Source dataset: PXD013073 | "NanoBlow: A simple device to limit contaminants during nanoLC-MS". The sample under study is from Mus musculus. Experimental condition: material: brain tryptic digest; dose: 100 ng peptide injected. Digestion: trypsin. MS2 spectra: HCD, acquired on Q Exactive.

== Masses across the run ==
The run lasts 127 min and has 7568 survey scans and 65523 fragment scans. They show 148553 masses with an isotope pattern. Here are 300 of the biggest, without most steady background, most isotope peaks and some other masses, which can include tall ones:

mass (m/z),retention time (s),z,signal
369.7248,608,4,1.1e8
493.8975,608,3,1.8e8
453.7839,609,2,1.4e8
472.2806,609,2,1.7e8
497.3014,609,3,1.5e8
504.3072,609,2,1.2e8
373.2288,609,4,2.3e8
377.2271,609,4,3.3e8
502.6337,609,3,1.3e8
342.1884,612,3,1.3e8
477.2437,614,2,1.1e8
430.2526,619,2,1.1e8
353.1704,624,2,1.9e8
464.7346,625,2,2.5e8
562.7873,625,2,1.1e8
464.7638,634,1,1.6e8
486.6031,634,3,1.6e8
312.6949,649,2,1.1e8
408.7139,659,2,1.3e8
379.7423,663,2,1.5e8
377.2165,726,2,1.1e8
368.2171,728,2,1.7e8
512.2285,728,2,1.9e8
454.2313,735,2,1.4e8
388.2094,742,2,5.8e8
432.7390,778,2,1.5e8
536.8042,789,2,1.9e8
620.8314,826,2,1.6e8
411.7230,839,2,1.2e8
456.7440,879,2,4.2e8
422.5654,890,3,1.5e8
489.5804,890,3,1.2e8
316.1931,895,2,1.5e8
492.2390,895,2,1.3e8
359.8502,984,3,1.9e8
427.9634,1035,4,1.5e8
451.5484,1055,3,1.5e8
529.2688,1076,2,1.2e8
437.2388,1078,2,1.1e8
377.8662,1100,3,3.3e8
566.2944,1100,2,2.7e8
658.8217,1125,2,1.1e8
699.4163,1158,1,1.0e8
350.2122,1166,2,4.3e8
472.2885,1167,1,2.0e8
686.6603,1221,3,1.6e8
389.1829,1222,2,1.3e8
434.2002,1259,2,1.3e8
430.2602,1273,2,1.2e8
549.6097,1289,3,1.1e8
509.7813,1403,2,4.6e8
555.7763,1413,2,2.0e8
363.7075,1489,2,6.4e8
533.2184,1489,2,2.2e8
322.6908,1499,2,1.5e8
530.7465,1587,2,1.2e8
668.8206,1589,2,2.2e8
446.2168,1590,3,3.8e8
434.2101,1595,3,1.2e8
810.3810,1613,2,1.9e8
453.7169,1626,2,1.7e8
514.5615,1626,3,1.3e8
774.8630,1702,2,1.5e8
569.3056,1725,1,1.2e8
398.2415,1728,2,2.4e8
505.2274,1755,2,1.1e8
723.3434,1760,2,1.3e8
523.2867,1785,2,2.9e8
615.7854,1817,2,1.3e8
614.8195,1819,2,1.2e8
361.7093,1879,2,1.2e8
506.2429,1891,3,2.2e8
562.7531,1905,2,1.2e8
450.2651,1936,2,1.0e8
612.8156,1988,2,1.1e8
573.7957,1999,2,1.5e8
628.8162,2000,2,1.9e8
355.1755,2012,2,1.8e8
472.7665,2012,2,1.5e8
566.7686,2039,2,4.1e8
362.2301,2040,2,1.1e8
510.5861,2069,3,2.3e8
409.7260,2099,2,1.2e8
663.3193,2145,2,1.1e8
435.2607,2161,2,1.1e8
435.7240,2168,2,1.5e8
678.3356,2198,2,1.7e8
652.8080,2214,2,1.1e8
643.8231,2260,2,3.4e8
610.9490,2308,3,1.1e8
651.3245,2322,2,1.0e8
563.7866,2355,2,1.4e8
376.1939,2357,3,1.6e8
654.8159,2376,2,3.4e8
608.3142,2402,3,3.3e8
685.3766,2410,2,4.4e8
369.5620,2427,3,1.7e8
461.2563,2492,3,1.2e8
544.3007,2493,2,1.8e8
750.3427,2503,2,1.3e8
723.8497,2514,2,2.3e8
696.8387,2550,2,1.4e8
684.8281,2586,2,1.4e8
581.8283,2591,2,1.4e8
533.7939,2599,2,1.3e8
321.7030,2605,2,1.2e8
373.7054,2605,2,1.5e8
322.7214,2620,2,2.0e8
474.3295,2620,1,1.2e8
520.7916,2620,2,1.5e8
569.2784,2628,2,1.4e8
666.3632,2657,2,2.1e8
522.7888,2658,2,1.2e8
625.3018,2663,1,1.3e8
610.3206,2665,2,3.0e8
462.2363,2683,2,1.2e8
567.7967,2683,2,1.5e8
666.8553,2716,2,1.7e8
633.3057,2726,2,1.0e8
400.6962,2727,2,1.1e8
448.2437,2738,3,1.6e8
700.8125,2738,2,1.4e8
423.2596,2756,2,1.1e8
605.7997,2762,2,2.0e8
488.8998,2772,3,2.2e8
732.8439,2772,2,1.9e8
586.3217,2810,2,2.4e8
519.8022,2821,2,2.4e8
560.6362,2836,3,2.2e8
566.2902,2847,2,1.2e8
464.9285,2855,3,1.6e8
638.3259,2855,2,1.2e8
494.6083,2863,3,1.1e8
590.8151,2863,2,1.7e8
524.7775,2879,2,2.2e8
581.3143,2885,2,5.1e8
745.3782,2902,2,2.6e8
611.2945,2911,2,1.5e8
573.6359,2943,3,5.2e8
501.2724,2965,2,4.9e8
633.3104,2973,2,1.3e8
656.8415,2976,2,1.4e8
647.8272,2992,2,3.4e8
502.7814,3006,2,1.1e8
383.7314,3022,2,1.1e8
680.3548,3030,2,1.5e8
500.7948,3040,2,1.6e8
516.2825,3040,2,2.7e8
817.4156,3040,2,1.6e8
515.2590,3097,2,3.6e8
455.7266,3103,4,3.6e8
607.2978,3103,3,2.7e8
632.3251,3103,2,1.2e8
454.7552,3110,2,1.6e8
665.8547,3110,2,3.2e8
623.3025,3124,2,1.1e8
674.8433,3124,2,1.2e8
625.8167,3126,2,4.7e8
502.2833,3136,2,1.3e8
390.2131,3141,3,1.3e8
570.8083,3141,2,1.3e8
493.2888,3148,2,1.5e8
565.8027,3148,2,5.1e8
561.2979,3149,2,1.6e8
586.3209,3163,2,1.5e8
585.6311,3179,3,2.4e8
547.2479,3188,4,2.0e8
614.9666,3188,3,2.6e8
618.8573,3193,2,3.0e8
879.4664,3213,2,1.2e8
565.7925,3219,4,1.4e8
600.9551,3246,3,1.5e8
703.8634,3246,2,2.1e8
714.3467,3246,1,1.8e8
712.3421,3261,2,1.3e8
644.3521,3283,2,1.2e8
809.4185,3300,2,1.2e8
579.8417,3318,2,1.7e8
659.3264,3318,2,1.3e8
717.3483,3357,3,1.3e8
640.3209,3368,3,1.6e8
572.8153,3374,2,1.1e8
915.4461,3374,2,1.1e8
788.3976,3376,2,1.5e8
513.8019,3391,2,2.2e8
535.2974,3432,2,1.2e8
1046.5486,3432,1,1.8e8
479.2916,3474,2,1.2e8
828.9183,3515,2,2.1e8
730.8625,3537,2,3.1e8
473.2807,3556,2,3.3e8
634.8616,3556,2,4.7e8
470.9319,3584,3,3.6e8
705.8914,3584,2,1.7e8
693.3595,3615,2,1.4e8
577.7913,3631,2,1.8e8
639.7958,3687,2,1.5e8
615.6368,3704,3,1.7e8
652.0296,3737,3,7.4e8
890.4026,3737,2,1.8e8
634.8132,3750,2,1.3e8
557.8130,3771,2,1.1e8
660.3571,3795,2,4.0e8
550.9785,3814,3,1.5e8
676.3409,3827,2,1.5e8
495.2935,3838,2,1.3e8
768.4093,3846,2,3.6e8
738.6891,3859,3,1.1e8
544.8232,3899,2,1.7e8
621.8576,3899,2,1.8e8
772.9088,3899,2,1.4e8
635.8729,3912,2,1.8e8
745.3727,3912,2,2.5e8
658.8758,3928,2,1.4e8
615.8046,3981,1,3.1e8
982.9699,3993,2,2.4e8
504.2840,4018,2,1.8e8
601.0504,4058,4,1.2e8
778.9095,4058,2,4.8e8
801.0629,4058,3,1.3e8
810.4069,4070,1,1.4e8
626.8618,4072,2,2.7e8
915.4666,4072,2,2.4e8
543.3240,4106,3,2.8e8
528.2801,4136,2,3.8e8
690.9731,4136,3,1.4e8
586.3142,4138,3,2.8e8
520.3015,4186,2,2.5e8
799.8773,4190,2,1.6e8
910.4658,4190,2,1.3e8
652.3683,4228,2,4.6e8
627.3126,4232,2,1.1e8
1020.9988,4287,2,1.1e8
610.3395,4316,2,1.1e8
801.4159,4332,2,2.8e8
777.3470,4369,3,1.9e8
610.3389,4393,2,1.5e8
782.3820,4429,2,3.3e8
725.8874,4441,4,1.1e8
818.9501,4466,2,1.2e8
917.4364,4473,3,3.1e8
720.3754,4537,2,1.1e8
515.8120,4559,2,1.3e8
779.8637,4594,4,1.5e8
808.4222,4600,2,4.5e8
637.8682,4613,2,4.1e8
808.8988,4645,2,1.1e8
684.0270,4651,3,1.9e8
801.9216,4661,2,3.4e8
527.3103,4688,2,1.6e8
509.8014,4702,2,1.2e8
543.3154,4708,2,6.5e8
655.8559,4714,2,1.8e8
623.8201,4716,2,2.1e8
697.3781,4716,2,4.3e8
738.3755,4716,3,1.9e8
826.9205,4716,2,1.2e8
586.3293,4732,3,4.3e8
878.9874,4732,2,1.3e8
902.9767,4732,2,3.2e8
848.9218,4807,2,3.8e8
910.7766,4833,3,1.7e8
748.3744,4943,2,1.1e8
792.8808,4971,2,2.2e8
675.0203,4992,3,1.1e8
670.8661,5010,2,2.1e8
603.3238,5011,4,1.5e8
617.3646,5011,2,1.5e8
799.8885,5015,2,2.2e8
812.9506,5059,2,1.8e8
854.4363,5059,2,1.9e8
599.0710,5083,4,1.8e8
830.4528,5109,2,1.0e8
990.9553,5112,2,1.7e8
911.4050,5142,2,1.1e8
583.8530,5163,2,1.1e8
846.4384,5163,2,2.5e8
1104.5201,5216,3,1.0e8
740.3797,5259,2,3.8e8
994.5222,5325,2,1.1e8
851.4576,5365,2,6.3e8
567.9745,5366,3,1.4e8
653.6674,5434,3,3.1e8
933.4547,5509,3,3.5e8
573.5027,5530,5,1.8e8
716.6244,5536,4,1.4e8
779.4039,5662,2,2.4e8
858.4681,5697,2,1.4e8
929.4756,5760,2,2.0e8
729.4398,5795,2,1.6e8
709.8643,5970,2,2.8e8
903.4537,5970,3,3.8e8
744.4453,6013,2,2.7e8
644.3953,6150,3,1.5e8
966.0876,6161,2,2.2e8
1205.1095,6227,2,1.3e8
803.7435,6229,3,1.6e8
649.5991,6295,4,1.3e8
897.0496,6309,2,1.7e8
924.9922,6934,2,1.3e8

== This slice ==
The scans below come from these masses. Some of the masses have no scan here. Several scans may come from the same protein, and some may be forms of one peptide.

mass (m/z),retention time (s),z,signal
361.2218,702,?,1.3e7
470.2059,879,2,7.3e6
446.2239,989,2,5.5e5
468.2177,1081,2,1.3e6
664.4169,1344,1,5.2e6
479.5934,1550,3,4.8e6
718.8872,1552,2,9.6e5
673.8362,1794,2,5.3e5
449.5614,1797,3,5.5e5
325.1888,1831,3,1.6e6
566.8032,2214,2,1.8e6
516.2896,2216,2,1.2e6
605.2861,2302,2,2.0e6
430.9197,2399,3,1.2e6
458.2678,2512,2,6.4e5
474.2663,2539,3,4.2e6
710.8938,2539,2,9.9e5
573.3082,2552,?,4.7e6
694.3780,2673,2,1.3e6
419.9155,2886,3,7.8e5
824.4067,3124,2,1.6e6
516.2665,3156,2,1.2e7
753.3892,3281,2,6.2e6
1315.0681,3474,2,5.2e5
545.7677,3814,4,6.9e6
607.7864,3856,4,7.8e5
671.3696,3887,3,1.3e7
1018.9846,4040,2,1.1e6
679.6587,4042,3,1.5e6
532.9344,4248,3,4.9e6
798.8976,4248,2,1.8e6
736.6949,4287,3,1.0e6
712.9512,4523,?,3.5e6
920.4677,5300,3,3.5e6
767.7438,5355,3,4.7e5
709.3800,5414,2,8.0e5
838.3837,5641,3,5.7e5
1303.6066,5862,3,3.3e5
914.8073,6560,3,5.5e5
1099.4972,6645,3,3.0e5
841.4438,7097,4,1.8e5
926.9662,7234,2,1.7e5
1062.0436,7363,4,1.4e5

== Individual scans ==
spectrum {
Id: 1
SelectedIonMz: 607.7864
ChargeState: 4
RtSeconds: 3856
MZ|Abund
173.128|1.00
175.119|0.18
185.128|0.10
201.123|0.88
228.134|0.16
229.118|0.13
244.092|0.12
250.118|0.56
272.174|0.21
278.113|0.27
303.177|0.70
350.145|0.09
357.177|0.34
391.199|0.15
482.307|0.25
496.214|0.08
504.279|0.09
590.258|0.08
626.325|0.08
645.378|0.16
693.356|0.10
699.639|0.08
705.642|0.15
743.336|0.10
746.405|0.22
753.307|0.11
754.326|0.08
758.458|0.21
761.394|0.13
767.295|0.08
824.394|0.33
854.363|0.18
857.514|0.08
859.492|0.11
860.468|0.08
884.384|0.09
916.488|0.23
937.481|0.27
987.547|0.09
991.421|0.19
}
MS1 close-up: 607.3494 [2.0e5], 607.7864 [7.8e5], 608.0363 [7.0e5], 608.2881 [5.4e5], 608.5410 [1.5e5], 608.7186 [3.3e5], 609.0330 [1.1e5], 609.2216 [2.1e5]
First choice: SLLPDHTSDNPFLHTYGDDQR, 90%
Source protein: Glutamate receptor ionotropic, NMDA 2A (Grin2a, P35436)
Fragment ions: {"a2": 173.128, "y1": 175.119, "b2": 201.123, "int(DQ)": 244.092, "y2": 303.177, "int(PDH)": 350.145, "y8++": 496.214, "y5": 590.258, "y18+++": 705.642, "y19+++": 743.336, "y7": 854.363, "y8": 991.421}
Probable co-eluting peptide: NYIMDFQVGK (2+, m/z 607.80): b2 278.113, b3 391.199, y6 693.356, y7 824.394, y8 937.481

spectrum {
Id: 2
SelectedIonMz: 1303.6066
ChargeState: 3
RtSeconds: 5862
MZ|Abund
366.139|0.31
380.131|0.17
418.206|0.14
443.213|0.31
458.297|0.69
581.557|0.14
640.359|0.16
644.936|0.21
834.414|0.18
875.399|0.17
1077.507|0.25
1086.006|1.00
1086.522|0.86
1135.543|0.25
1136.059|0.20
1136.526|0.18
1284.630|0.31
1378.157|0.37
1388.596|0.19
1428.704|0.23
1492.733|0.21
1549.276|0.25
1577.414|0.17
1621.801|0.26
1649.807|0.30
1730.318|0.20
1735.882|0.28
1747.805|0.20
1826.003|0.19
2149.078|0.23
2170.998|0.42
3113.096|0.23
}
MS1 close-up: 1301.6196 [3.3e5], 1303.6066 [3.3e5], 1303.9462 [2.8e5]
First choice: TMM(ox)AC(cam)GGSIQTSVN(deam)ALVPDVLGHC(cam)QVFEETQIGGER, 30%; or TM(ox)MAC(cam)GGSIQTSVN(deam)ALVPDVLGHC(cam)QVFEETQIGGER, 25%; or TM(ox)MAC(cam)GGSIQ(deam)TSVNALVPDVLGHC(cam)QVFEETQIGGER, 10%
Source protein: T-complex protein 1 subunit eta (Cct7, P80313), if the peptide is right
Fragment ions, taking the likeliest candidate: {"b3": 380.131, "y4": 418.206, "y19-NH3++": 1077.507, "y19++": 1086.006, "y20++": 1135.543, "y25++": 1378.157, "y26++": 1428.704, "y27++": 1492.733, "y28++": 1549.276, "y31++": 1649.807, "y19": 2170.998}

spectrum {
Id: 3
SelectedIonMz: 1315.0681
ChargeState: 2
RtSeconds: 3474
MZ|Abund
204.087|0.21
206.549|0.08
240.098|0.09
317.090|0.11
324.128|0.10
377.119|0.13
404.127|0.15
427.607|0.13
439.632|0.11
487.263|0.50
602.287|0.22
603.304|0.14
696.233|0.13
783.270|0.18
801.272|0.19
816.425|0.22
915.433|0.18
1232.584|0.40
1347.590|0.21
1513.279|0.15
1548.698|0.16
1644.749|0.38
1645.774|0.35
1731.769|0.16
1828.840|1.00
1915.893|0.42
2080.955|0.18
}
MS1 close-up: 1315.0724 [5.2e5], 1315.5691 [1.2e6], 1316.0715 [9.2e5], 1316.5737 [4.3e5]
First choice: SSC(cam)SEYSPSPSLDSEAETLDGGPTR, 90%
Source protein: Protein bassoon (Bsn, O88737)
Fragment ions: {"b3-H2O": 317.090, "b4-H2O": 404.127, "y5": 487.263, "y6": 602.287, "b6-H2O": 696.233, "b7-H2O": 783.270, "b7": 801.272, "y8": 816.425, "y12": 1232.584, "y13": 1347.590, "y16": 1644.749, "y17": 1731.769, "y18": 1828.840, "y19": 1915.893}

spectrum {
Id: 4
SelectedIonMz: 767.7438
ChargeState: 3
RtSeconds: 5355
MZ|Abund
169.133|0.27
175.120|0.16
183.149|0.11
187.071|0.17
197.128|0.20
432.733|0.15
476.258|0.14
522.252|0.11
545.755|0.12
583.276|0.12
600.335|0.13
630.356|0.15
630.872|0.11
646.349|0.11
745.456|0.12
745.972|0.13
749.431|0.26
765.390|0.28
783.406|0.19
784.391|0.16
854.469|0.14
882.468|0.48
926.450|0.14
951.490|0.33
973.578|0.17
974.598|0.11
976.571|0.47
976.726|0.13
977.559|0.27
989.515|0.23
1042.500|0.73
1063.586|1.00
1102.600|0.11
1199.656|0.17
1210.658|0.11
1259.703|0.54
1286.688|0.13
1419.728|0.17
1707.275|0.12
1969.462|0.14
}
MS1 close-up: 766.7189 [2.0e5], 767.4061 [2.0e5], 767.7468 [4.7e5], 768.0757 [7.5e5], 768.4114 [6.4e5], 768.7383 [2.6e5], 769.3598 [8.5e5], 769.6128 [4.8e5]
First choice: ARPEELSVC(cam)PVSGGLSNLLFR, 90%
Source protein: Choline/ethanolamine kinase (Chkb, O55229)
Fragment ions: {"int(PV-CO)": 169.133, "y1": 175.120, "int(PV)": 197.128, "b8-H2O++": 432.733, "b5": 583.276, "y12++": 630.356, "y6": 749.431, "b7-H2O": 765.390, "b7": 783.406, "a8": 854.469, "b8": 882.468, "y9": 976.571, "b9": 1042.500, "y10": 1063.586, "y12": 1259.703, "y13": 1419.728}
Probable co-eluting peptide: GEVPC(cam)TVTTASPLDDAVLSELK (3+, m/z 768.06): b2 187.071, y9 989.515, y10 1102.600, y11 1199.656, y12 1286.688

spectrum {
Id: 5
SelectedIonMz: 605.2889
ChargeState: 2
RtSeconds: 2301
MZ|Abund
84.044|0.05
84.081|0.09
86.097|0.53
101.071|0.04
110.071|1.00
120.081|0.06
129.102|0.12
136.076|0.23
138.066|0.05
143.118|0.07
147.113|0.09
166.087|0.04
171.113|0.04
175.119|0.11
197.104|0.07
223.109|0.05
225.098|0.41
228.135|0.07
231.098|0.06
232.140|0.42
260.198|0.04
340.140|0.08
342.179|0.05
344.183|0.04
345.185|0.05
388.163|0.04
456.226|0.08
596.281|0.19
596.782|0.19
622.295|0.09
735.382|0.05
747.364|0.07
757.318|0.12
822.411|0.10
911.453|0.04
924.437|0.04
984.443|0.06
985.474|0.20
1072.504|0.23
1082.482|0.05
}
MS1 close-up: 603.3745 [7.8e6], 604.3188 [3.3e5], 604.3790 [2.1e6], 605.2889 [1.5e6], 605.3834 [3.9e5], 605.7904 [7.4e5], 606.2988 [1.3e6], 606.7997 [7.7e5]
First choice: HSYSLGFADGR, 99%
Source protein: Protein bassoon (Bsn, O88737)
Fragment ions: {"imm. L/I": 86.097, "imm. H": 110.071, "imm. F": 120.081, "imm. Y": 136.076, "int(LG-CO)": 143.118, "int(LG)": 171.113, "y1": 175.119, "a2": 197.104, "b2": 225.098, "y2": 232.140, "b3": 388.163, "precursor-H2O++": 596.281, "precursor-H2O++ isotope": 596.782, "y6": 622.295, "y7": 735.382, "y8": 822.411, "y9": 985.474, "y10": 1072.504}

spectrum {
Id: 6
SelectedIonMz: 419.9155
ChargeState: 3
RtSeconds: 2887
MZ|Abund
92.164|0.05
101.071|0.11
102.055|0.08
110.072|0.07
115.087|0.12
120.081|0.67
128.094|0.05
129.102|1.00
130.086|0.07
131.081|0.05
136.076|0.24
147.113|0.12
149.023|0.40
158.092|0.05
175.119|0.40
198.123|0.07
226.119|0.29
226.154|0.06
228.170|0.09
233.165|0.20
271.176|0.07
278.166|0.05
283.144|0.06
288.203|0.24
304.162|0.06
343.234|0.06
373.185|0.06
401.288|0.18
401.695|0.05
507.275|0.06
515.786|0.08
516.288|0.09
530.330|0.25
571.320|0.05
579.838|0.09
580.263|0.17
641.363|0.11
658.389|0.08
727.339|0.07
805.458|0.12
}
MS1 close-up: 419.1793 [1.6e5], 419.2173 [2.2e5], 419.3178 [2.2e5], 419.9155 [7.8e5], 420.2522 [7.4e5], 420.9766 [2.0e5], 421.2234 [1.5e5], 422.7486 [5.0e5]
First choice: VKPQFQEILR, 99%
Source protein: RAB11-binding protein RELCH (Relch, Q148V7)
Fragment ions: {"imm. Q": 101.071, "imm. E": 102.055, "imm. F": 120.081, "y1-NH3": 158.092, "y1": 175.119, "int(PQ-CO)": 198.123, "int(PQ)": 226.119, "int(KP)": 226.154, "b2": 228.170, "y2-NH3": 271.176, "y2": 288.203, "int(PQF)": 373.185, "y3": 401.288, "y8-NH3++": 507.275, "y8++": 515.786, "y8++ isotope": 516.288, "y4": 530.330, "y9-NH3++": 571.320, "y9++": 579.838, "y5-NH3": 641.363, "y5": 658.389, "y6": 805.458}

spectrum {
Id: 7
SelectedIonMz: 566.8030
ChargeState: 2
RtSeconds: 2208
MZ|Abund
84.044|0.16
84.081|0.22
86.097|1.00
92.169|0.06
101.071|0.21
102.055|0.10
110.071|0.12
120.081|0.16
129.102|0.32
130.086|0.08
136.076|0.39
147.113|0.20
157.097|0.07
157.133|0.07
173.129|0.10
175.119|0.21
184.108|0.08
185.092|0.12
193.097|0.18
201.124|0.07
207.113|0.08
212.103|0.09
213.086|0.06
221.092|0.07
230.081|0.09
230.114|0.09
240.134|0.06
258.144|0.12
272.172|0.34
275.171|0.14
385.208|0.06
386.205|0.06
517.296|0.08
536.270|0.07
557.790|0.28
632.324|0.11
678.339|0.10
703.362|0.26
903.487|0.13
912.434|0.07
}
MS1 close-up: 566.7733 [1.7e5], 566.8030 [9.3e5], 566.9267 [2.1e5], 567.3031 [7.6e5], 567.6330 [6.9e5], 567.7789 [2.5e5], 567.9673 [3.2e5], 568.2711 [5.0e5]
First choice: QTSLADLEQK, 90%
Source protein: Protein bassoon (Bsn, O88737)
Fragment ions: {"imm. E-H2O": 84.044, "imm. K-NH3": 84.081, "imm. L/I": 86.097, "a1": 101.071, "imm. E": 102.055, "y1-H2O": 129.102, "y1-NH3": 130.086, "y1": 147.113, "int(SL-CO)": 173.129, "int(SL)": 201.124, "b2-H2O": 212.103, "b2-NH3": 213.086, "b2": 230.114, "y2-NH3": 258.144, "y2": 275.171, "y3-H2O": 386.205, "y4": 517.296, "precursor-H2O++": 557.790, "y5": 632.324, "y6": 703.362, "y8": 903.487}

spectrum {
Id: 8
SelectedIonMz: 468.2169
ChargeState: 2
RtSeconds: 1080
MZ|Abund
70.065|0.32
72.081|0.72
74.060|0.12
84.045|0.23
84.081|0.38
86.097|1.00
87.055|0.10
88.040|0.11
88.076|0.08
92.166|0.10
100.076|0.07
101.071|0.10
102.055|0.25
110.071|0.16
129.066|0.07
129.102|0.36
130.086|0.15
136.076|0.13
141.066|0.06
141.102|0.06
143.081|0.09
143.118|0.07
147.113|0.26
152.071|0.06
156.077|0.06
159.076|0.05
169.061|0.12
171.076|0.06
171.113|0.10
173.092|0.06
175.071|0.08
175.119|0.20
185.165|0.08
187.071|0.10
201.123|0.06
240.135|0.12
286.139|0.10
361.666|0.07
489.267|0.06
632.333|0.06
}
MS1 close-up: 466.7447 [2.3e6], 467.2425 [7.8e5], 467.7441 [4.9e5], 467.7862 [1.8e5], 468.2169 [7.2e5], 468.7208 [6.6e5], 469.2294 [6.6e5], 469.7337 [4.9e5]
First choice: LGDAQEM(ox)R, 90%
Source protein: Synaptic vesicle membrane protein VAT-1 homolog-like (Vat1l, Q80TB8)
Fragment ions: {"imm. E-H2O": 84.045, "imm. L/I": 86.097, "imm. D": 88.040, "imm. Q": 101.071, "imm. E": 102.055, "a2": 143.118, "b2": 171.113, "y1": 175.119, "b3": 286.139}

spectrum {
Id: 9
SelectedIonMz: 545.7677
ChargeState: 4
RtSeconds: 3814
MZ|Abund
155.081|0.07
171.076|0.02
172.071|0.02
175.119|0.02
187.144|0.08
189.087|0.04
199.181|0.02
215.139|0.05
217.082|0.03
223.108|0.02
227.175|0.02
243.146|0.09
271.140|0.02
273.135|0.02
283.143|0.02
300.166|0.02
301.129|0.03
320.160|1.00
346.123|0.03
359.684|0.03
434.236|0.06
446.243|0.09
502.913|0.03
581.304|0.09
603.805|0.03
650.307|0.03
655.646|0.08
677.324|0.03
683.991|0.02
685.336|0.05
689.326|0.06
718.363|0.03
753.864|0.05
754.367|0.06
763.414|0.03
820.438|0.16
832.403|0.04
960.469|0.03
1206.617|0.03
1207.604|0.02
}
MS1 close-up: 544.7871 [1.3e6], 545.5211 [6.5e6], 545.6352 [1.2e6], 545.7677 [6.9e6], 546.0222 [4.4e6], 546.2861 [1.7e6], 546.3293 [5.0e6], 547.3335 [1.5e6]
First choice: ITSEELHYFVQNHFTSAR via the M+1 peak, 90%
Source protein: Cytochrome b-c1 complex subunit 2, mitochondrial (Uqcrc2, Q9DB77)
Fragment ions: {"y1": 175.119, "a2": 187.144, "b2": 215.139, "int(SEE)": 346.123, "y6++": 359.684, "y4": 434.236, "y12+++": 502.913, "y5": 581.304, "y10++": 603.805, "y16+++": 655.646, "y11++": 685.336, "y17+++": 689.326, "y6": 718.363, "y12++": 753.864, "y12++ isotope": 754.367, "y7": 832.403, "y8": 960.469}

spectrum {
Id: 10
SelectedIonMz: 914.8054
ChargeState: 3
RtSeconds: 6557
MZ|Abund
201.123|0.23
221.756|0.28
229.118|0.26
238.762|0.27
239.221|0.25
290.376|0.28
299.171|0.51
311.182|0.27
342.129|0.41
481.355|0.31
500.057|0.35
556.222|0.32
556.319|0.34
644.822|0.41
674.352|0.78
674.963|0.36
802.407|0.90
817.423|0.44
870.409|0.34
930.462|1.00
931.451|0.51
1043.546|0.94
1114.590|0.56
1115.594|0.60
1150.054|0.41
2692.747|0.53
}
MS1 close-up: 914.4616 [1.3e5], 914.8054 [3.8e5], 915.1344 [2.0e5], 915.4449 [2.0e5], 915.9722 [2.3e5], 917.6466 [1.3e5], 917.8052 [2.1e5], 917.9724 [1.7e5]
First choice: LANVFEQPIVEQMQAIQQAEEGLR via the M+1 peak, 80%
Source protein: Nesprin-1 (Syne1, Q6ZWR6), if the peptide is right
Fragment ions: {"b3": 299.171, "b6": 674.352, "b7": 802.407, "y8": 930.462, "y9": 1043.546, "y10": 1114.590, "y10 isotope": 1115.594}

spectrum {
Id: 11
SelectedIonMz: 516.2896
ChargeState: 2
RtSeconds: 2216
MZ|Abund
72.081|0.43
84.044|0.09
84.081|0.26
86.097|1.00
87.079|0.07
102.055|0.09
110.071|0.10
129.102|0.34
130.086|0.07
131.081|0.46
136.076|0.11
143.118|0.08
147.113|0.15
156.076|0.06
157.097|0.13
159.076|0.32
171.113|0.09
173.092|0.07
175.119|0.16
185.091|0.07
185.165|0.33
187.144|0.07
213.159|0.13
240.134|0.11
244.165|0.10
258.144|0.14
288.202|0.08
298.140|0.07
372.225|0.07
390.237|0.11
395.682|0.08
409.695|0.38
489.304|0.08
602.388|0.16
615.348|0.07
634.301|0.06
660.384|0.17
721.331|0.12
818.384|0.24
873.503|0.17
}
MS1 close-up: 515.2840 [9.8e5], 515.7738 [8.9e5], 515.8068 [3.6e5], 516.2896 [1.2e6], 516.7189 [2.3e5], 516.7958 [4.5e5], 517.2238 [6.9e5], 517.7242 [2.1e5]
First choice: SADGVIVSGVK, 99%
Source protein: Sorting nexin-6 (Snx6, Q6P8X1)
Fragment ions: {"imm. V": 72.081, "imm. K-NH3": 84.081, "imm. L/I": 86.097, "y1-H2O": 129.102, "y1-NH3": 130.086, "a2": 131.081, "y1": 147.113, "int(GV)": 157.097, "b2": 159.076, "int(VI-CO)": 185.165, "int(VI)": 213.159, "y4-H2O": 372.225, "y4": 390.237, "y5": 489.304, "y6": 602.388, "y9": 873.503}

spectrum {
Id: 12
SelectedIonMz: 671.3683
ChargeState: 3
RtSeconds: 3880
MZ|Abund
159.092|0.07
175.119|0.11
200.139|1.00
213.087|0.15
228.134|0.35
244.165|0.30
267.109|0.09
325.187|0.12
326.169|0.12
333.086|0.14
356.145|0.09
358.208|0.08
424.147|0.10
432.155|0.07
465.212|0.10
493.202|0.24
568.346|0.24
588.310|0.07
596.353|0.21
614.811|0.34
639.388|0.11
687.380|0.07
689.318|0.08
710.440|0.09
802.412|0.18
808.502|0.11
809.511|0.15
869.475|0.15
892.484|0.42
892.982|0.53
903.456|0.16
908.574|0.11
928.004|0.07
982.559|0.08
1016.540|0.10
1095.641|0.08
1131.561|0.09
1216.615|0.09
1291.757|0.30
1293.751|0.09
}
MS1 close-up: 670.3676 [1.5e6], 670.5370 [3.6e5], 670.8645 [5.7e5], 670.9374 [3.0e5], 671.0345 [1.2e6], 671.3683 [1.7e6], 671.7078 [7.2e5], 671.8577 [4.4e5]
First choice: SQLKITIPDLTDVNAIDR, 90%
Source protein: Gamma-aminobutyric acid receptor subunit beta-2 (Gabrb2, P63137)
Fragment ions: {"y1": 175.119, "y5": 588.310, "y11++": 614.811, "y6": 687.380, "y7": 802.412, "y8": 903.456, "y9": 1016.540, "y10": 1131.561}

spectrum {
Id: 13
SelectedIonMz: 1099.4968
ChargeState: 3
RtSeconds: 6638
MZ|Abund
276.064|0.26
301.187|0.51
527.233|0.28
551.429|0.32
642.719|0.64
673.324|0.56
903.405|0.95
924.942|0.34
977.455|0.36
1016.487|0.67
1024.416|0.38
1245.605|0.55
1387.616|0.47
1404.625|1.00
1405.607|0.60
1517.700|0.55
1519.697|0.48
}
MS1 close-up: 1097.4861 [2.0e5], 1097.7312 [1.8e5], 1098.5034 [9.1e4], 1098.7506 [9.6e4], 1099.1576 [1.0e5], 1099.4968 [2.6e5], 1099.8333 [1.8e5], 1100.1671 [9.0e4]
First choice: ATDGSLQSEDWTLNMEIC(cam)DIINETEEGPK via the M+1 peak, 50%; or ATDGSLQSEDWTLN(deam)MEIC(cam)DIINETEEGPK, 5%
Source protein: TOM1-like protein 2 (Tom1l2, Q5SRX1), if the peptide is right
Fragment ions, taking the likeliest candidate: {"int(C(cam)D)": 276.064, "y3": 301.187, "y8": 903.405, "y9": 1016.487, "b13": 1404.625, "y13": 1517.700}

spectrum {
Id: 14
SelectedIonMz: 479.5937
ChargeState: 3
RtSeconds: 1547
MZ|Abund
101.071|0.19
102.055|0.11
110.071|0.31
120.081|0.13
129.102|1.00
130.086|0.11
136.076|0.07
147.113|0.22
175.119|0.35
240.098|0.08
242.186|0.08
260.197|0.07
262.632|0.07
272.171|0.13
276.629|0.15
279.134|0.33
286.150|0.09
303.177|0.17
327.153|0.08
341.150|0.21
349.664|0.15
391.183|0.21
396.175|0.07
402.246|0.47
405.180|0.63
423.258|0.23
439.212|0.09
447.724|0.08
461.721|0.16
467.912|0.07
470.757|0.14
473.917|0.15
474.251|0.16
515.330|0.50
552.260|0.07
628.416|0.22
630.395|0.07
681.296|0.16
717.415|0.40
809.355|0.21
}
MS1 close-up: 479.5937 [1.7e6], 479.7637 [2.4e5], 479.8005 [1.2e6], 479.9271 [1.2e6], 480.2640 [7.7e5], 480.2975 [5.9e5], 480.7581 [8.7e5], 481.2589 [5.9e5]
First choice: HREEEQLLVQR, 99%
Source protein: Protein bassoon (Bsn, O88737)
Fragment ions: {"imm. Q": 101.071, "imm. E": 102.055, "imm. H": 110.071, "y1": 175.119, "b4++": 276.629, "y2-NH3": 286.150, "y2": 303.177, "b5++": 341.150, "b6-H2O++": 396.175, "y3": 402.246, "b6++": 405.180, "b7++": 461.721, "precursor-NH3+++": 473.917, "precursor-NH3+++ isotope": 474.251, "y4": 515.330, "y5": 628.416, "b5": 681.296, "b6": 809.355}

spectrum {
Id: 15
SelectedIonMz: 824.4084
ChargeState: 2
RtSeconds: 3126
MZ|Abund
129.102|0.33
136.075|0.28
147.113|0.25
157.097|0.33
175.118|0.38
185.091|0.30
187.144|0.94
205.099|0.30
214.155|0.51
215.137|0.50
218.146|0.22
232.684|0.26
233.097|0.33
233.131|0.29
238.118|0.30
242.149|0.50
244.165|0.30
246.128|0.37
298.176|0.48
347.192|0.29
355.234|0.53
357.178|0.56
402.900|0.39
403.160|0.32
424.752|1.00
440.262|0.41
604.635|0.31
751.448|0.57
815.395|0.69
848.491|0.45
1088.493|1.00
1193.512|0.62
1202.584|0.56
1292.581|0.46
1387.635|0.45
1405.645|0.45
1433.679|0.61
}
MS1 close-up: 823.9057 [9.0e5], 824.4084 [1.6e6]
First choice: QLLVNAEGSDC(cam)LEAK via the M+1 peak, 90%
Source protein: Nesprin-1 (Syne1, Q6ZWR6)
Fragment ions: {"y1-H2O": 129.102, "y1": 147.113, "a2": 214.155, "y2": 218.146, "b2": 242.149, "y3": 347.192, "b3": 355.234, "precursor-NH3++": 815.395, "y11": 1193.512, "y12": 1292.581, "y13-H2O": 1387.635, "y13": 1405.645}

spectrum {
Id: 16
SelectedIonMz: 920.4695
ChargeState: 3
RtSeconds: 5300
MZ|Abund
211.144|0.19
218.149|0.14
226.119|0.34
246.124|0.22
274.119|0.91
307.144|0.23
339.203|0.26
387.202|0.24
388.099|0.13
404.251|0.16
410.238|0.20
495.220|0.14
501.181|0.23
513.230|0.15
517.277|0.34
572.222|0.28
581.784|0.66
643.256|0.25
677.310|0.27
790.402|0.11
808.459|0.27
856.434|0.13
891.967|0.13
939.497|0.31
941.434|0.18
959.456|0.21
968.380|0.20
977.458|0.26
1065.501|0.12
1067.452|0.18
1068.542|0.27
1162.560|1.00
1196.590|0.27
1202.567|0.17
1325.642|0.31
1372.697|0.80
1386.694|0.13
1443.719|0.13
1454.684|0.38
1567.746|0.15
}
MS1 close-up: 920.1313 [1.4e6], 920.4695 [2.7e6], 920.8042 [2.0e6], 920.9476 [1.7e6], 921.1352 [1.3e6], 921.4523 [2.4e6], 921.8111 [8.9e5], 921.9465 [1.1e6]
First choice: GSTPTSPYSVPQIAPLPSSTLC(cam)PIC(cam)K via the M+1 peak, 90%
Source protein: Protein bassoon (Bsn, O88737)
Fragment ions: {"int(PL)": 211.144, "int(PQ)": 226.119, "y2": 307.144, "int(PQI)": 339.203, "int(PQIA)": 410.238, "b6-H2O": 513.230, "y4": 517.277, "y10++": 581.784, "y5": 677.310, "y6": 790.402, "b10-H2O": 959.456, "b10": 977.458, "y9": 1065.501, "y10": 1162.560, "b12": 1202.567, "y12": 1372.697, "b14": 1386.694}

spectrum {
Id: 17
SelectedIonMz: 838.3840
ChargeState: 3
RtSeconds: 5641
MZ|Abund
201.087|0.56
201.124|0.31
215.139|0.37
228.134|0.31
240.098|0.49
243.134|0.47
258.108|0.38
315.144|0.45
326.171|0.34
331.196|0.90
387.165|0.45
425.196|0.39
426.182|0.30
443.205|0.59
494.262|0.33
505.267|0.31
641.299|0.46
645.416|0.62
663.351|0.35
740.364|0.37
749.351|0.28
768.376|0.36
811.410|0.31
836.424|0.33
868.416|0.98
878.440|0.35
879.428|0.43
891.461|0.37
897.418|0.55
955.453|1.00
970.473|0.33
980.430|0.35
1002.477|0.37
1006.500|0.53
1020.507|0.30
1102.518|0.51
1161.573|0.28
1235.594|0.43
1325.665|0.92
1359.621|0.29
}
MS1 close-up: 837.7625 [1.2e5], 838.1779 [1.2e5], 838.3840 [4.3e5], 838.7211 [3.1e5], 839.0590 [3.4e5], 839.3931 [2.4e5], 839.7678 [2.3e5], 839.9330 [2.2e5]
First choice: QWQPDIEWAEQFSGAVM(ox)YPSK, 99%
Source protein: NADH dehydrogenase [ubiquinone] iron-sulfur protein 2, mitochondrial (Ndufs2, Q91WD5)
Fragment ions: {"int(AE)": 201.087, "int(IE-CO)": 215.139, "int(GAV)": 228.134, "int(EQ-H2O)": 240.098, "int(IE)": 243.134, "int(EQ)": 258.108, "b2": 315.144, "int(PDI)": 326.171, "y3": 331.196, "int(EWA)": 387.165, "b3-H2O": 425.196, "b3-NH3": 426.182, "b3": 443.205, "y4": 494.262, "y5": 641.299, "y6": 740.364, "b6": 768.376, "y7": 811.410, "y8": 868.416, "y9-CH4SO": 891.461, "b7": 897.418, "y9": 955.453, "y10": 1102.518, "y12": 1359.621}

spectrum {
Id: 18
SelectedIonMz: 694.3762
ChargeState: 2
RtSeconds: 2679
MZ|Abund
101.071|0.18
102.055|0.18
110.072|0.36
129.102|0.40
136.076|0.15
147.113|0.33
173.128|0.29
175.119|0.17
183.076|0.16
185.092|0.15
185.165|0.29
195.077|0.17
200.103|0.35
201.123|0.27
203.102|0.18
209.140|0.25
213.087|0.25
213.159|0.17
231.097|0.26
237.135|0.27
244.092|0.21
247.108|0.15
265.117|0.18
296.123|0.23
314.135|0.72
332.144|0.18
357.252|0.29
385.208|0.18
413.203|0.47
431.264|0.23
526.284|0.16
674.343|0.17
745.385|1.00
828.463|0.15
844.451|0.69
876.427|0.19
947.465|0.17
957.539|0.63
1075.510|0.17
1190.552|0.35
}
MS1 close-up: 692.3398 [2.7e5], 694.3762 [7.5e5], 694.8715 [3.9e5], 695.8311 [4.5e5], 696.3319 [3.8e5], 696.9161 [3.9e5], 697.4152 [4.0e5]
First choice: ETTEVINQLQGR, 85%
Source protein: Nesprin-1 (Syne1, Q6ZWR6)
Fragment ions: {"imm. Q": 101.071, "a1": 102.055, "y1": 175.119, "a2": 203.102, "b2-H2O": 213.087, "b2": 231.097, "b3-H2O": 314.135, "b3": 332.144, "y7": 828.463}

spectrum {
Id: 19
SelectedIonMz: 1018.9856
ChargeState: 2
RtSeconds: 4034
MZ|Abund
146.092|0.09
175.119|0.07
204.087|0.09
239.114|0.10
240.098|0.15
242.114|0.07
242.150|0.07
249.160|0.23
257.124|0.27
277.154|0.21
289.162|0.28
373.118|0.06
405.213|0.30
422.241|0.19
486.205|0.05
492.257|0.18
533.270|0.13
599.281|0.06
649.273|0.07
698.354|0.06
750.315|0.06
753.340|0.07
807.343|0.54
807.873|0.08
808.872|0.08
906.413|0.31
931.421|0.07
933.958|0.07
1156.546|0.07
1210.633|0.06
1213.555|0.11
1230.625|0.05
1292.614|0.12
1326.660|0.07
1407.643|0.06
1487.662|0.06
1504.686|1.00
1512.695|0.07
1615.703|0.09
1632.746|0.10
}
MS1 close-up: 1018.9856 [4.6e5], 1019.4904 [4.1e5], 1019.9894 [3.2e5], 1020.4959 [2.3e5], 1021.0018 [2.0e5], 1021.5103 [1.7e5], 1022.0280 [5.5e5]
First choice: YLQQPDC(cam)LLVGTNMDNR, 99%
Source protein: Glycerol-3-phosphate phosphatase (Pgp, Q8CHP8)
Fragment ions: {"y1": 175.119, "int(LQ)": 242.150, "a2": 249.160, "int(QQ)": 257.124, "b2": 277.154, "y2": 289.162, "int(PDC(cam))": 373.118, "b3": 405.213, "int(PDC(cam)L)": 486.205, "b4": 533.270, "y5": 649.273, "int(PDC(cam)LLV)": 698.354, "y6": 750.315, "y7": 807.343, "y14-H2O++": 807.873, "y8": 906.413, "b10": 1230.625, "y11": 1292.614, "y12": 1407.643, "y13-NH3": 1487.662, "y13": 1504.686, "y14-NH3": 1615.703, "y14": 1632.746}

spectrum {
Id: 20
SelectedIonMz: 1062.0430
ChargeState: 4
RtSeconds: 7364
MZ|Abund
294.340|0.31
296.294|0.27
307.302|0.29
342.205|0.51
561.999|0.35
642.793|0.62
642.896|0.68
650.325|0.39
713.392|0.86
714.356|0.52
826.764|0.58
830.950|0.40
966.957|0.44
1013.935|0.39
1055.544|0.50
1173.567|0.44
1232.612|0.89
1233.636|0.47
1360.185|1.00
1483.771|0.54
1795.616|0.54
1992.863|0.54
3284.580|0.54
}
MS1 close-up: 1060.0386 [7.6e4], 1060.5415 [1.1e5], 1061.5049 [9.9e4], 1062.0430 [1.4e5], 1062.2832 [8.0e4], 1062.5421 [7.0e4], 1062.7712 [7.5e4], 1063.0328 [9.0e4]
First choice: DLIADSNPM(ox)VVANAVAALSEISESHPNSN(deam)LLDLNPQNINK, 50%; or DLIADSNPM(ox)VVANAVAALSEISESHPN(deam)SNLLDLNPQNINK, 5%
Source protein: AP-2 complex subunit beta (Ap2b1, Q9DBG3), if the peptide is right
Fragment ions, taking the likeliest candidate: {"b3": 342.205, "y6": 713.392, "y9": 1055.544, "y22++": 1232.612, "y25++": 1360.185, "y13": 1483.771}

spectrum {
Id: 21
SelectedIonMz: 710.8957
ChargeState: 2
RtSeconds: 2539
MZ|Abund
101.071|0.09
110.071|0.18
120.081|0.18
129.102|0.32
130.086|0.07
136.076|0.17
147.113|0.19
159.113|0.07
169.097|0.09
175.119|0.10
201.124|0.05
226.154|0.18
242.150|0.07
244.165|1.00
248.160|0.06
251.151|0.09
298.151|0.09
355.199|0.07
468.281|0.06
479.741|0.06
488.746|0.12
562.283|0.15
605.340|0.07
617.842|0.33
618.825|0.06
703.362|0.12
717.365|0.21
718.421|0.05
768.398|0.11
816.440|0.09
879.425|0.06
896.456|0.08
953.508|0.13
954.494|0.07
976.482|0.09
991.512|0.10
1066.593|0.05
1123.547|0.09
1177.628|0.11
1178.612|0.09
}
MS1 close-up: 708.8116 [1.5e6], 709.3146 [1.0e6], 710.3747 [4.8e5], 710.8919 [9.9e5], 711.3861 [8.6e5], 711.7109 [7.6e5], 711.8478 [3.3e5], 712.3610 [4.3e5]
First choice: VSPAIHITAATDPK, 99%
Source protein: Protein bassoon (Bsn, O88737)
Fragment ions: {"imm. H": 110.071, "y1-H2O": 129.102, "y1-NH3": 130.086, "y1": 147.113, "a2": 159.113, "b2-H2O": 169.097, "y2-H2O": 226.154, "y2": 244.165, "int(IH)": 251.151, "b4": 355.199, "b5": 468.281, "b6": 605.340, "y12++": 617.842, "y7": 703.362, "b7": 718.421, "y8": 816.440, "y9": 953.508, "y10": 1066.593, "b12": 1177.628}

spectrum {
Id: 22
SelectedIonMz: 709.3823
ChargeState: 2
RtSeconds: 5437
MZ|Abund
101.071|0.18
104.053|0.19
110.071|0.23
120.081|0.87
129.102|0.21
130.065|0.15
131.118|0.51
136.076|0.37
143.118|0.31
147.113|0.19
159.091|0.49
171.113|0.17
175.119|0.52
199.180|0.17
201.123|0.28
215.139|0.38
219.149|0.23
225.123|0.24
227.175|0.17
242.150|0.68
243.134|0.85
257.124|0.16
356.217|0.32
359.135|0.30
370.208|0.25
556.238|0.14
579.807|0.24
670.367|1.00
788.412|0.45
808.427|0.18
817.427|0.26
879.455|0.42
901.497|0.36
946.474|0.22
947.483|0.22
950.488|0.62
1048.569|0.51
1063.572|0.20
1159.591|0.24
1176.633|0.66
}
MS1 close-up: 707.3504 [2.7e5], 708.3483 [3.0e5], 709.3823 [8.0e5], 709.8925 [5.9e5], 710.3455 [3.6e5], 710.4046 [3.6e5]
First choice: LQQFIEELLER, 90%
Source protein: F-box only protein 41 (Fbxo41, Q6NS60)
Fragment ions: {"imm. Q": 101.071, "imm. F": 120.081, "y1": 175.119, "b2-NH3": 225.123, "b2": 242.150, "b3": 370.208, "y9-H2O++": 579.807, "y6": 788.412, "y7": 901.497, "y8": 1048.569, "y9-NH3": 1159.591, "y9": 1176.633}
Probable co-eluting peptide: LELLAAYEEVIR (2+, m/z 709.90): b2 243.134, b3 356.217, y7 879.455, y8 950.488, y9 1063.572

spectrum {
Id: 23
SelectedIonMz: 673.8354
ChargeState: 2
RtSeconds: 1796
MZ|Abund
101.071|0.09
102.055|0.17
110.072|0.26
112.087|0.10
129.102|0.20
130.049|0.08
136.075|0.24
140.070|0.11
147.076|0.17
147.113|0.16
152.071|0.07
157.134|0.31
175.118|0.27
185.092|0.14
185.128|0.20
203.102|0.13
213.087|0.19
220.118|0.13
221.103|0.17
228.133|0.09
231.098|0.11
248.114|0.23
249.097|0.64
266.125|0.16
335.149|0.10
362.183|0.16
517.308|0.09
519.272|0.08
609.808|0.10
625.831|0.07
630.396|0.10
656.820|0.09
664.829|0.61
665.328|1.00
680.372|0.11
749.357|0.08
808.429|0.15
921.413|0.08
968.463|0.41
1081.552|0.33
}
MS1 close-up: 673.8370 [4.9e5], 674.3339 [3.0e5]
First choice: QHLC(cam)QYTQLR, 99%
Source protein: Growth arrest-specific protein 7 (Gas7, Q60780)
Fragment ions: {"a1": 101.071, "imm. H": 110.072, "imm. R-NH3": 112.087, "imm. Y": 136.075, "y1": 175.118, "b2-H2O": 248.114, "b2-NH3": 249.097, "b2": 266.125, "b3-NH3": 362.183, "y4": 517.308, "y9++": 609.808, "precursor-H2O++": 664.829, "precursor-NH3++": 665.328, "y5": 680.372, "y6": 808.429, "y7": 968.463, "y8": 1081.552}

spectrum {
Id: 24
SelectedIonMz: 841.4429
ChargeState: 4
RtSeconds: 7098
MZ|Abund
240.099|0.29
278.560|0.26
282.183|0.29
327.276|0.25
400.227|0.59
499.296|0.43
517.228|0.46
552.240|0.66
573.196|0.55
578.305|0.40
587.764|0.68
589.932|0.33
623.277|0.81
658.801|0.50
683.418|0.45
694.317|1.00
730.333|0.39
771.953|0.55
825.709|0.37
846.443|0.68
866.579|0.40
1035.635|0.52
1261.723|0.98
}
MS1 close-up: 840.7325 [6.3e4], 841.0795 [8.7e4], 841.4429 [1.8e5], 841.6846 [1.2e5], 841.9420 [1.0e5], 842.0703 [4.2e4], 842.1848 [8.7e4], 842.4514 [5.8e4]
First choice: TNSIC(cam)DGAAAAAAAAAAASGFPLAPEPAALLAVPGAR, 60%
Source protein: F-box only protein 41 (Fbxo41, Q6NS60), if the peptide is right
Fragment ions: {"int(PLA)": 282.183, "y4": 400.227, "y5": 499.296, "y7": 683.418, "y16++": 771.953, "y11": 1035.635, "y13": 1261.723}

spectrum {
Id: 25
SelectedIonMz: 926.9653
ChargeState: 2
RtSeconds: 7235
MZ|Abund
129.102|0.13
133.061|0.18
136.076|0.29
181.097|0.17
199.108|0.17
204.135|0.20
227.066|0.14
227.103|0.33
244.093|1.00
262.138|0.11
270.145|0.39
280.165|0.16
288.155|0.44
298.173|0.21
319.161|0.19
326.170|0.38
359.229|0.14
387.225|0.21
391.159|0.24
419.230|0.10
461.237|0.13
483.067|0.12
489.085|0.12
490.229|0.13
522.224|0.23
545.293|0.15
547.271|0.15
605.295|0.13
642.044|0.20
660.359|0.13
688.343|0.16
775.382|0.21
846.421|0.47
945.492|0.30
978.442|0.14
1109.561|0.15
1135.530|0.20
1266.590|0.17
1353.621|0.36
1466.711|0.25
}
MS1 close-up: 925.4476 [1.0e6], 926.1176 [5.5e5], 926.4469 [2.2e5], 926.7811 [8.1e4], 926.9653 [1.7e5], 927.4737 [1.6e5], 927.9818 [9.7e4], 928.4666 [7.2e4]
First choice: SSLVLSMLQQMLMEDK, 90%
Source protein: RAB11-binding protein RELCH (Relch, Q148V7)
Fragment ions: {"y1-H2O": 129.102, "y2": 262.138, "b3-H2O": 270.145, "b3": 288.155, "a4": 359.229, "b4": 387.225, "y4": 522.224, "y9": 1135.530, "y10": 1266.590, "y11": 1353.621, "y12": 1466.711}
Probable co-eluting peptide: DEFPEVYVPTVFENYVADIEVDGK (3+, m/z 925.44): y2 204.135, y3 319.161, y5 547.271, y6 660.359, y7 775.382, y8 846.421, y9 945.492

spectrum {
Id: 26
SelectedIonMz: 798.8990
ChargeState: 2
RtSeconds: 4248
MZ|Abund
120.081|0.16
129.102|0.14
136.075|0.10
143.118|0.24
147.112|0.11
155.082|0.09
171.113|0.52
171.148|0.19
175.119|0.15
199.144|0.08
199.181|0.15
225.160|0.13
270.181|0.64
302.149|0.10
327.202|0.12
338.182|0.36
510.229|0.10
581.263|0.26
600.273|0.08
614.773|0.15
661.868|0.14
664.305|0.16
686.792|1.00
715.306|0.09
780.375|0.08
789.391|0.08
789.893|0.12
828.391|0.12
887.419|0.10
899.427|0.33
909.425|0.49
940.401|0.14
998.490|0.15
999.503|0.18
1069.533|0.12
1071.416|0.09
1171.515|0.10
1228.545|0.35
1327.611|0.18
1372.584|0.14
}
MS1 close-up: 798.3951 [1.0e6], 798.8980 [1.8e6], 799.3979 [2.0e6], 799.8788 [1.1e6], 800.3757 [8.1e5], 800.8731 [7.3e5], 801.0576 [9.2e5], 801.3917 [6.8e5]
First choice: AVVVGFDPHFSYMK, 99%
Source protein: Glycerol-3-phosphate phosphatase (Pgp, Q8CHP8)
Fragment ions: {"imm. F": 120.081, "y1-H2O": 129.102, "imm. Y": 136.075, "a2": 143.118, "y1": 147.112, "b2": 171.113, "int(VV-CO)": 171.148, "int(VV)": 199.144, "b3": 270.181, "y4-H2O": 510.229, "y10++": 614.773, "y11++": 664.305, "precursor-H2O++": 789.893, "y7": 909.425, "b10": 1069.533, "y9": 1171.515, "y10": 1228.545, "y11": 1327.611}

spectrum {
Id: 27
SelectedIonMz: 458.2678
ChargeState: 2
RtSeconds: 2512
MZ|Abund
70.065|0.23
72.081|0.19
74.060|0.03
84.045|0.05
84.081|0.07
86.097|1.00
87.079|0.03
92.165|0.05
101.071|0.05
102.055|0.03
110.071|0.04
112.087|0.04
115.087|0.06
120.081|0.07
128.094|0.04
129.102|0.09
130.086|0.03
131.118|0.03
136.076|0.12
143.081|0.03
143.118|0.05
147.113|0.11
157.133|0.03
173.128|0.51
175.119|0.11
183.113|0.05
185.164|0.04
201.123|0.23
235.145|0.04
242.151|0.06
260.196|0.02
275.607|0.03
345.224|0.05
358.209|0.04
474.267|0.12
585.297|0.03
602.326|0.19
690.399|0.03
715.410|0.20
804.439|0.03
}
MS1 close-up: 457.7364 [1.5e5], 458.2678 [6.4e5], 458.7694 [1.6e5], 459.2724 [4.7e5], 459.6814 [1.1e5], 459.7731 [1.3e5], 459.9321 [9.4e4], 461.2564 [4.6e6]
First choice: SIIQEVAR, 99%
Source protein: Protein disulfide-isomerase TMX3 (Tmx3, Q8BXZ1)
Fragment ions: {"imm. V": 72.081, "imm. E-H2O": 84.045, "imm. L/I": 86.097, "imm. Q": 101.071, "imm. E": 102.055, "imm. R-NH3": 112.087, "a2": 173.128, "y1": 175.119, "b2-H2O": 183.113, "b2": 201.123, "int(IQ)": 242.151, "y3": 345.224, "y6++": 358.209, "y4": 474.267, "y5-NH3": 585.297, "y5": 602.326, "y6": 715.410}

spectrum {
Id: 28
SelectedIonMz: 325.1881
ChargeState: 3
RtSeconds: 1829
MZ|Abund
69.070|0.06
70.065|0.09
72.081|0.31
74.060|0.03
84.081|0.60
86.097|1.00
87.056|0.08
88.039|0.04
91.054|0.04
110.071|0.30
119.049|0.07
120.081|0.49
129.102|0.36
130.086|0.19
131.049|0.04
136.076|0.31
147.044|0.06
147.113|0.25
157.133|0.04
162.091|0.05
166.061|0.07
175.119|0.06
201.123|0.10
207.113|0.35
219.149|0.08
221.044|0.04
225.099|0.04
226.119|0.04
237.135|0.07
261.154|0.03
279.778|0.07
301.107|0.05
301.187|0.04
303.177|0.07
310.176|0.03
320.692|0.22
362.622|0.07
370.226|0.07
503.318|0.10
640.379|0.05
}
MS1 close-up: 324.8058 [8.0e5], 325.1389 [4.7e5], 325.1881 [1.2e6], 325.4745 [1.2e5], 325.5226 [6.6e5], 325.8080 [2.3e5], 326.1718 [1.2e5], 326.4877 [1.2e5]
First choice: SFVHGVTVK, 99%
Source protein: Gamma-aminobutyric acid receptor subunit beta-2 (Gabrb2, P63137) (or a close relative)
Fragment ions: {"imm. V": 72.081, "y1++": 74.060, "imm. K-NH3": 84.081, "imm. H": 110.071, "imm. F": 120.081, "y1-H2O": 129.102, "y1-NH3": 130.086, "y1": 147.113, "a2": 207.113, "y6++": 320.692, "y7++": 370.226, "y5": 503.318, "y6": 640.379}

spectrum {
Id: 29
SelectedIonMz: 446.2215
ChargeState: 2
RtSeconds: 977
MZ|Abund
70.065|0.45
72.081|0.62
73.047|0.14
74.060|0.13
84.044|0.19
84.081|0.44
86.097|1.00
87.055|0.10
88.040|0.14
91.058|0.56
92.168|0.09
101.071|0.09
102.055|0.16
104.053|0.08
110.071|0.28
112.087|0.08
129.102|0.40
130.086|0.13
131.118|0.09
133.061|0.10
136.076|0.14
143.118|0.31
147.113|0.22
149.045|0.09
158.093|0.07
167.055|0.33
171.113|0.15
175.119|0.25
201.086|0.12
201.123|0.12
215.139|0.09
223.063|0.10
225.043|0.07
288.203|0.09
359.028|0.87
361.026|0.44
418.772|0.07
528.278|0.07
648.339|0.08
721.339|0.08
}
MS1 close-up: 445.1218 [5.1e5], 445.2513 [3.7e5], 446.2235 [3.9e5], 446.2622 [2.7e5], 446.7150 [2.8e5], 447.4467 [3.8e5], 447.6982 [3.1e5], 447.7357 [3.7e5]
First choice: AVEM(ox)AAQR, 85%
Source protein: Glycerol-3-phosphate phosphatase (Pgp, Q8CHP8)
Fragment ions: {"imm. V": 72.081, "imm. E-H2O": 84.044, "imm. Q": 101.071, "imm. E": 102.055, "imm. M": 104.053, "imm. R-NH3": 112.087, "a2": 143.118, "y1-NH3": 158.093, "b2": 171.113, "y1": 175.119, "y6": 721.339}

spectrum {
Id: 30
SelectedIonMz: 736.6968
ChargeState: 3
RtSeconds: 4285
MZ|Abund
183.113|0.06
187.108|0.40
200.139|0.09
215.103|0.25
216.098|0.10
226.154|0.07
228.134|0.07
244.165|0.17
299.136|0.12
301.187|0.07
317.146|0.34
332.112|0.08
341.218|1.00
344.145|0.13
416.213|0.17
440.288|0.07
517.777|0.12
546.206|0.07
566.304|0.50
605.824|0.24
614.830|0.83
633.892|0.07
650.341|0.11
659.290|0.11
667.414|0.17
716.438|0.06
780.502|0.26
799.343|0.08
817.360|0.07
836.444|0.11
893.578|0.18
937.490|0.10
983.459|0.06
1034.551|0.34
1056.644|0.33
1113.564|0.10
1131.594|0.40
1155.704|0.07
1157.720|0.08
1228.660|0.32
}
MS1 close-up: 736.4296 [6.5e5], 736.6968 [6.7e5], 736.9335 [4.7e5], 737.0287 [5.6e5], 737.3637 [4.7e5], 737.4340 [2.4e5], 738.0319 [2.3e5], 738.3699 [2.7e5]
First choice: DVESDLASYPPPTVSSSLTSR, 99%
Source protein: Protein bassoon (Bsn, O88737)
Fragment ions: {"a2": 187.108, "b2": 215.103, "b3": 344.145, "y10++": 517.777, "b5": 546.206, "y11++": 566.304, "y12-H2O++": 605.824, "y12++": 614.830, "y6": 650.341, "b6": 659.290, "b8-H2O": 799.343, "b8": 817.360, "y8": 836.444, "y9": 937.490, "y10": 1034.551, "y11": 1131.594, "y12": 1228.660}
Probable co-eluting peptide: TSQVYLIVQVPPK (2+, m/z 736.43): y2 244.165, b3 317.146, y3 341.218, b4 416.213, y4 440.288, y6 667.414, y7 780.502, y8 893.578, y9 1056.644

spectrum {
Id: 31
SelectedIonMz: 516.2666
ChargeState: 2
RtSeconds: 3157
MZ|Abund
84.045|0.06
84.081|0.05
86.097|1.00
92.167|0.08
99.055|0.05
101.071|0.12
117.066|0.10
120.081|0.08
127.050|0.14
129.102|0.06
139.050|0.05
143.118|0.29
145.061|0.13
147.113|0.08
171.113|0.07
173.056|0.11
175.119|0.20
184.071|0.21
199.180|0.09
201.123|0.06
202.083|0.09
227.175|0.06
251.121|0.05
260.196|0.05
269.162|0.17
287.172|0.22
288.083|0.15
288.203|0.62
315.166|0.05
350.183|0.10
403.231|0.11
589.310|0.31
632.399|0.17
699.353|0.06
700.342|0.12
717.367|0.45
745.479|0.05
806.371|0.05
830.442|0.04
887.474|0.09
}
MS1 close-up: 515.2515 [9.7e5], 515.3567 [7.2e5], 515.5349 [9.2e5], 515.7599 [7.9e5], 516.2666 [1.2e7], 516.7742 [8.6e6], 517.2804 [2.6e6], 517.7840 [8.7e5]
First choice: GSGIQWDLR, 99%
Source protein: NADH dehydrogenase [ubiquinone] iron-sulfur protein 2, mitochondrial (Ndufs2, Q91WD5)
Fragment ions: {"imm. Q-NH3": 84.045, "imm. L/I": 86.097, "imm. Q": 101.071, "a2": 117.066, "b2-H2O": 127.050, "int(GI-CO)": 143.118, "b2": 145.061, "int(GI)": 171.113, "y1": 175.119, "b3-H2O": 184.071, "b3": 202.083, "a4": 287.172, "y2": 288.203, "b4": 315.166, "y5-H2O++": 350.183, "y3": 403.231, "y4": 589.310, "y5-H2O": 699.353, "y5-NH3": 700.342, "y5": 717.367, "y7": 887.474}

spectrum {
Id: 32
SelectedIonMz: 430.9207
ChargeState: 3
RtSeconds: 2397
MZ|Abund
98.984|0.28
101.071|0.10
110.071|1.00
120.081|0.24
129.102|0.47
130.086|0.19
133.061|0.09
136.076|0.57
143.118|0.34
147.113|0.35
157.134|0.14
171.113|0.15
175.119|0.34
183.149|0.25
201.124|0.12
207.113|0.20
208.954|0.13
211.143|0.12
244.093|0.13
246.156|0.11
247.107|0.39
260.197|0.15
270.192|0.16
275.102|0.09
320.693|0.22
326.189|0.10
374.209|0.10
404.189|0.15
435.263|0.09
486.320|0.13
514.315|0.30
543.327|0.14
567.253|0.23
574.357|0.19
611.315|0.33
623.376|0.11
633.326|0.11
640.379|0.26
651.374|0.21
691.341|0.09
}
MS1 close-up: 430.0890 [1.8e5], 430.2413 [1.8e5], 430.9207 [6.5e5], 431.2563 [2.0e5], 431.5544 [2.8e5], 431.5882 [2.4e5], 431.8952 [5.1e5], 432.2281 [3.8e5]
First choice: RFPLHPLTGPR, 90%
Source protein: Ankyrin repeat and sterile alpha motif domain containing 1B (Anks1b, S4R2H2)
Fragment ions: {"imm. H": 110.071, "imm. F": 120.081, "y1": 175.119, "y4-NH3++": 207.113, "y6++": 320.693, "b5++": 326.189, "a4": 486.320, "b4": 514.315, "y5": 543.327, "a5": 623.376, "y6": 640.379, "b5": 651.374}

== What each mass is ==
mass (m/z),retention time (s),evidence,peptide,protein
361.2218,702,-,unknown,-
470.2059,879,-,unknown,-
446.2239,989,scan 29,AVEM(ox)AAQR,Pgp
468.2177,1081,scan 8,LGDAQEM(ox)R,Vat1l
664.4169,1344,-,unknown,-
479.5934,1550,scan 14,HREEEQLLVQR,Bsn
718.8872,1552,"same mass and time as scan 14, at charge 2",HREEEQLLVQR,Bsn
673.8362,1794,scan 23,QHLC(cam)QYTQLR,Gas7
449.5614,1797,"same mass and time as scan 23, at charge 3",QHLC(cam)QYTQLR,Gas7
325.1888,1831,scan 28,SFVHGVTVK,Gabrb2 (or a close relative)
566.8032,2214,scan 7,QTSLADLEQK,Bsn
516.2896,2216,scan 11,SADGVIVSGVK,Snx6
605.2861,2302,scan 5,HSYSLGFADGR,Bsn
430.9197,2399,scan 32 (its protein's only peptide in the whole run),RFPLHPLTGPR,Anks1b (rests on one peptide)
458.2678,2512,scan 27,SIIQEVAR,Tmx3
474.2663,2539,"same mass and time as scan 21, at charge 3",VSPAIHITAATDPK,Bsn
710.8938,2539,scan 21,VSPAIHITAATDPK,Bsn
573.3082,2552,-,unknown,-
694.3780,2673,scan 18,ETTEVINQLQGR,Syne1
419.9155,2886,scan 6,VKPQFQEILR,Relch
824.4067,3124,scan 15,QLLVNAEGSDC(cam)LEAK via the M+1 peak,Syne1
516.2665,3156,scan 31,GSGIQWDLR,Ndufs2
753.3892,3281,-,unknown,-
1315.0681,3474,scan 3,SSC(cam)SEYSPSPSLDSEAETLDGGPTR,Bsn
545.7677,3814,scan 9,ITSEELHYFVQNHFTSAR via the M+1 peak,Uqcrc2
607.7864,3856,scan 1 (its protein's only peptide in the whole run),SLLPDHTSDNPFLHTYGDDQR,Grin2a (rests on one peptide)
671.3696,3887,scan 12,SQLKITIPDLTDVNAIDR,Gabrb2
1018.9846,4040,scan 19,YLQQPDC(cam)LLVGTNMDNR,Pgp
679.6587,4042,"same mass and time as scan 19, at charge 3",YLQQPDC(cam)LLVGTNMDNR,Pgp
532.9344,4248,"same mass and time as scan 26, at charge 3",AVVVGFDPHFSYMK,Pgp
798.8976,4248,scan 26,AVVVGFDPHFSYMK,Pgp
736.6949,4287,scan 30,DVESDLASYPPPTVSSSLTSR,Bsn
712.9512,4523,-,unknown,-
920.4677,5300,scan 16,GSTPTSPYSVPQIAPLPSSTLC(cam)PIC(cam)K via the M+1 peak,Bsn
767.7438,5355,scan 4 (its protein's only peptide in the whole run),ARPEELSVC(cam)PVSGGLSNLLFR,Chkb (rests on one peptide)
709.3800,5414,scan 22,LQQFIEELLER,Fbxo41
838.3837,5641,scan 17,QWQPDIEWAEQFSGAVM(ox)YPSK,Ndufs2
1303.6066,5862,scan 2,TMM(ox)AC(cam)GGSIQTSVN(deam)ALVPDVLGHC(cam)QVFEETQIGGER (only a guess),"Cct7, if the peptide is right"
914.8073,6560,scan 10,LANVFEQPIVEQMQAIQQAEEGLR via the M+1 peak (uncertain),"Syne1, if the peptide is right"
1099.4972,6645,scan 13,ATDGSLQSEDWTLNMEIC(cam)DIINETEEGPK via the M+1 peak (uncertain),"Tom1l2, if the peptide is right"
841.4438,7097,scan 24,TNSIC(cam)DGAAAAAAAAAAASGFPLAPEPAALLAVPGAR (uncertain),"Fbxo41, if the peptide is right"
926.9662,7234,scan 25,SSLVLSMLQQMLMEDK,Relch
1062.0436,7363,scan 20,DLIADSNPM(ox)VVANAVAALSEISESHPNSN(deam)LLDLNPQNINK (only a guess),"Ap2b1, if the peptide is right"

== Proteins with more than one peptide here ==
- Scans 3, 5, 7, 14, 16, 21 and 30: 7 peptides of Protein bassoon (Bsn, O88737). These scans cover residues 146-171, 1131-1155, 2026-2036, 2412-2422, 2693-2706, 3156-3165 and 3389-3409 of its 3942 residues.
- Scans 6 and 25: 2 peptides of RAB11-binding protein RELCH (Relch, Q148V7). These scans cover residues 637-652 and 878-887 of its 1216 residues.
- Scans 12 and 28: 2 peptides of Gamma-aminobutyric acid receptor subunit beta-2 (Gabrb2, P63137). These scans cover residues 128-136 and 472-489 of its 512 residues. 1 of the peptides could also come from a close relative.
- Scans 15 and 18: 2 peptides of Nesprin-1 (Syne1, Q6ZWR6). These scans cover residues 5220-5231 and 8620-8634 of its 8799 residues. Scan 10 may belong here too.
- Scans 17 and 31: 2 peptides of NADH dehydrogenase [ubiquinone] iron-sulfur protein 2, mitochondrial (Ndufs2, Q91WD5). These scans cover residues 36-56 and 295-303 of its 463 residues.
- Scans 19, 26 and 29: 3 peptides of Glycerol-3-phosphate phosphatase (Pgp, Q8CHP8). These scans cover residues 167-180, 187-203 and 221-228 of its 321 residues.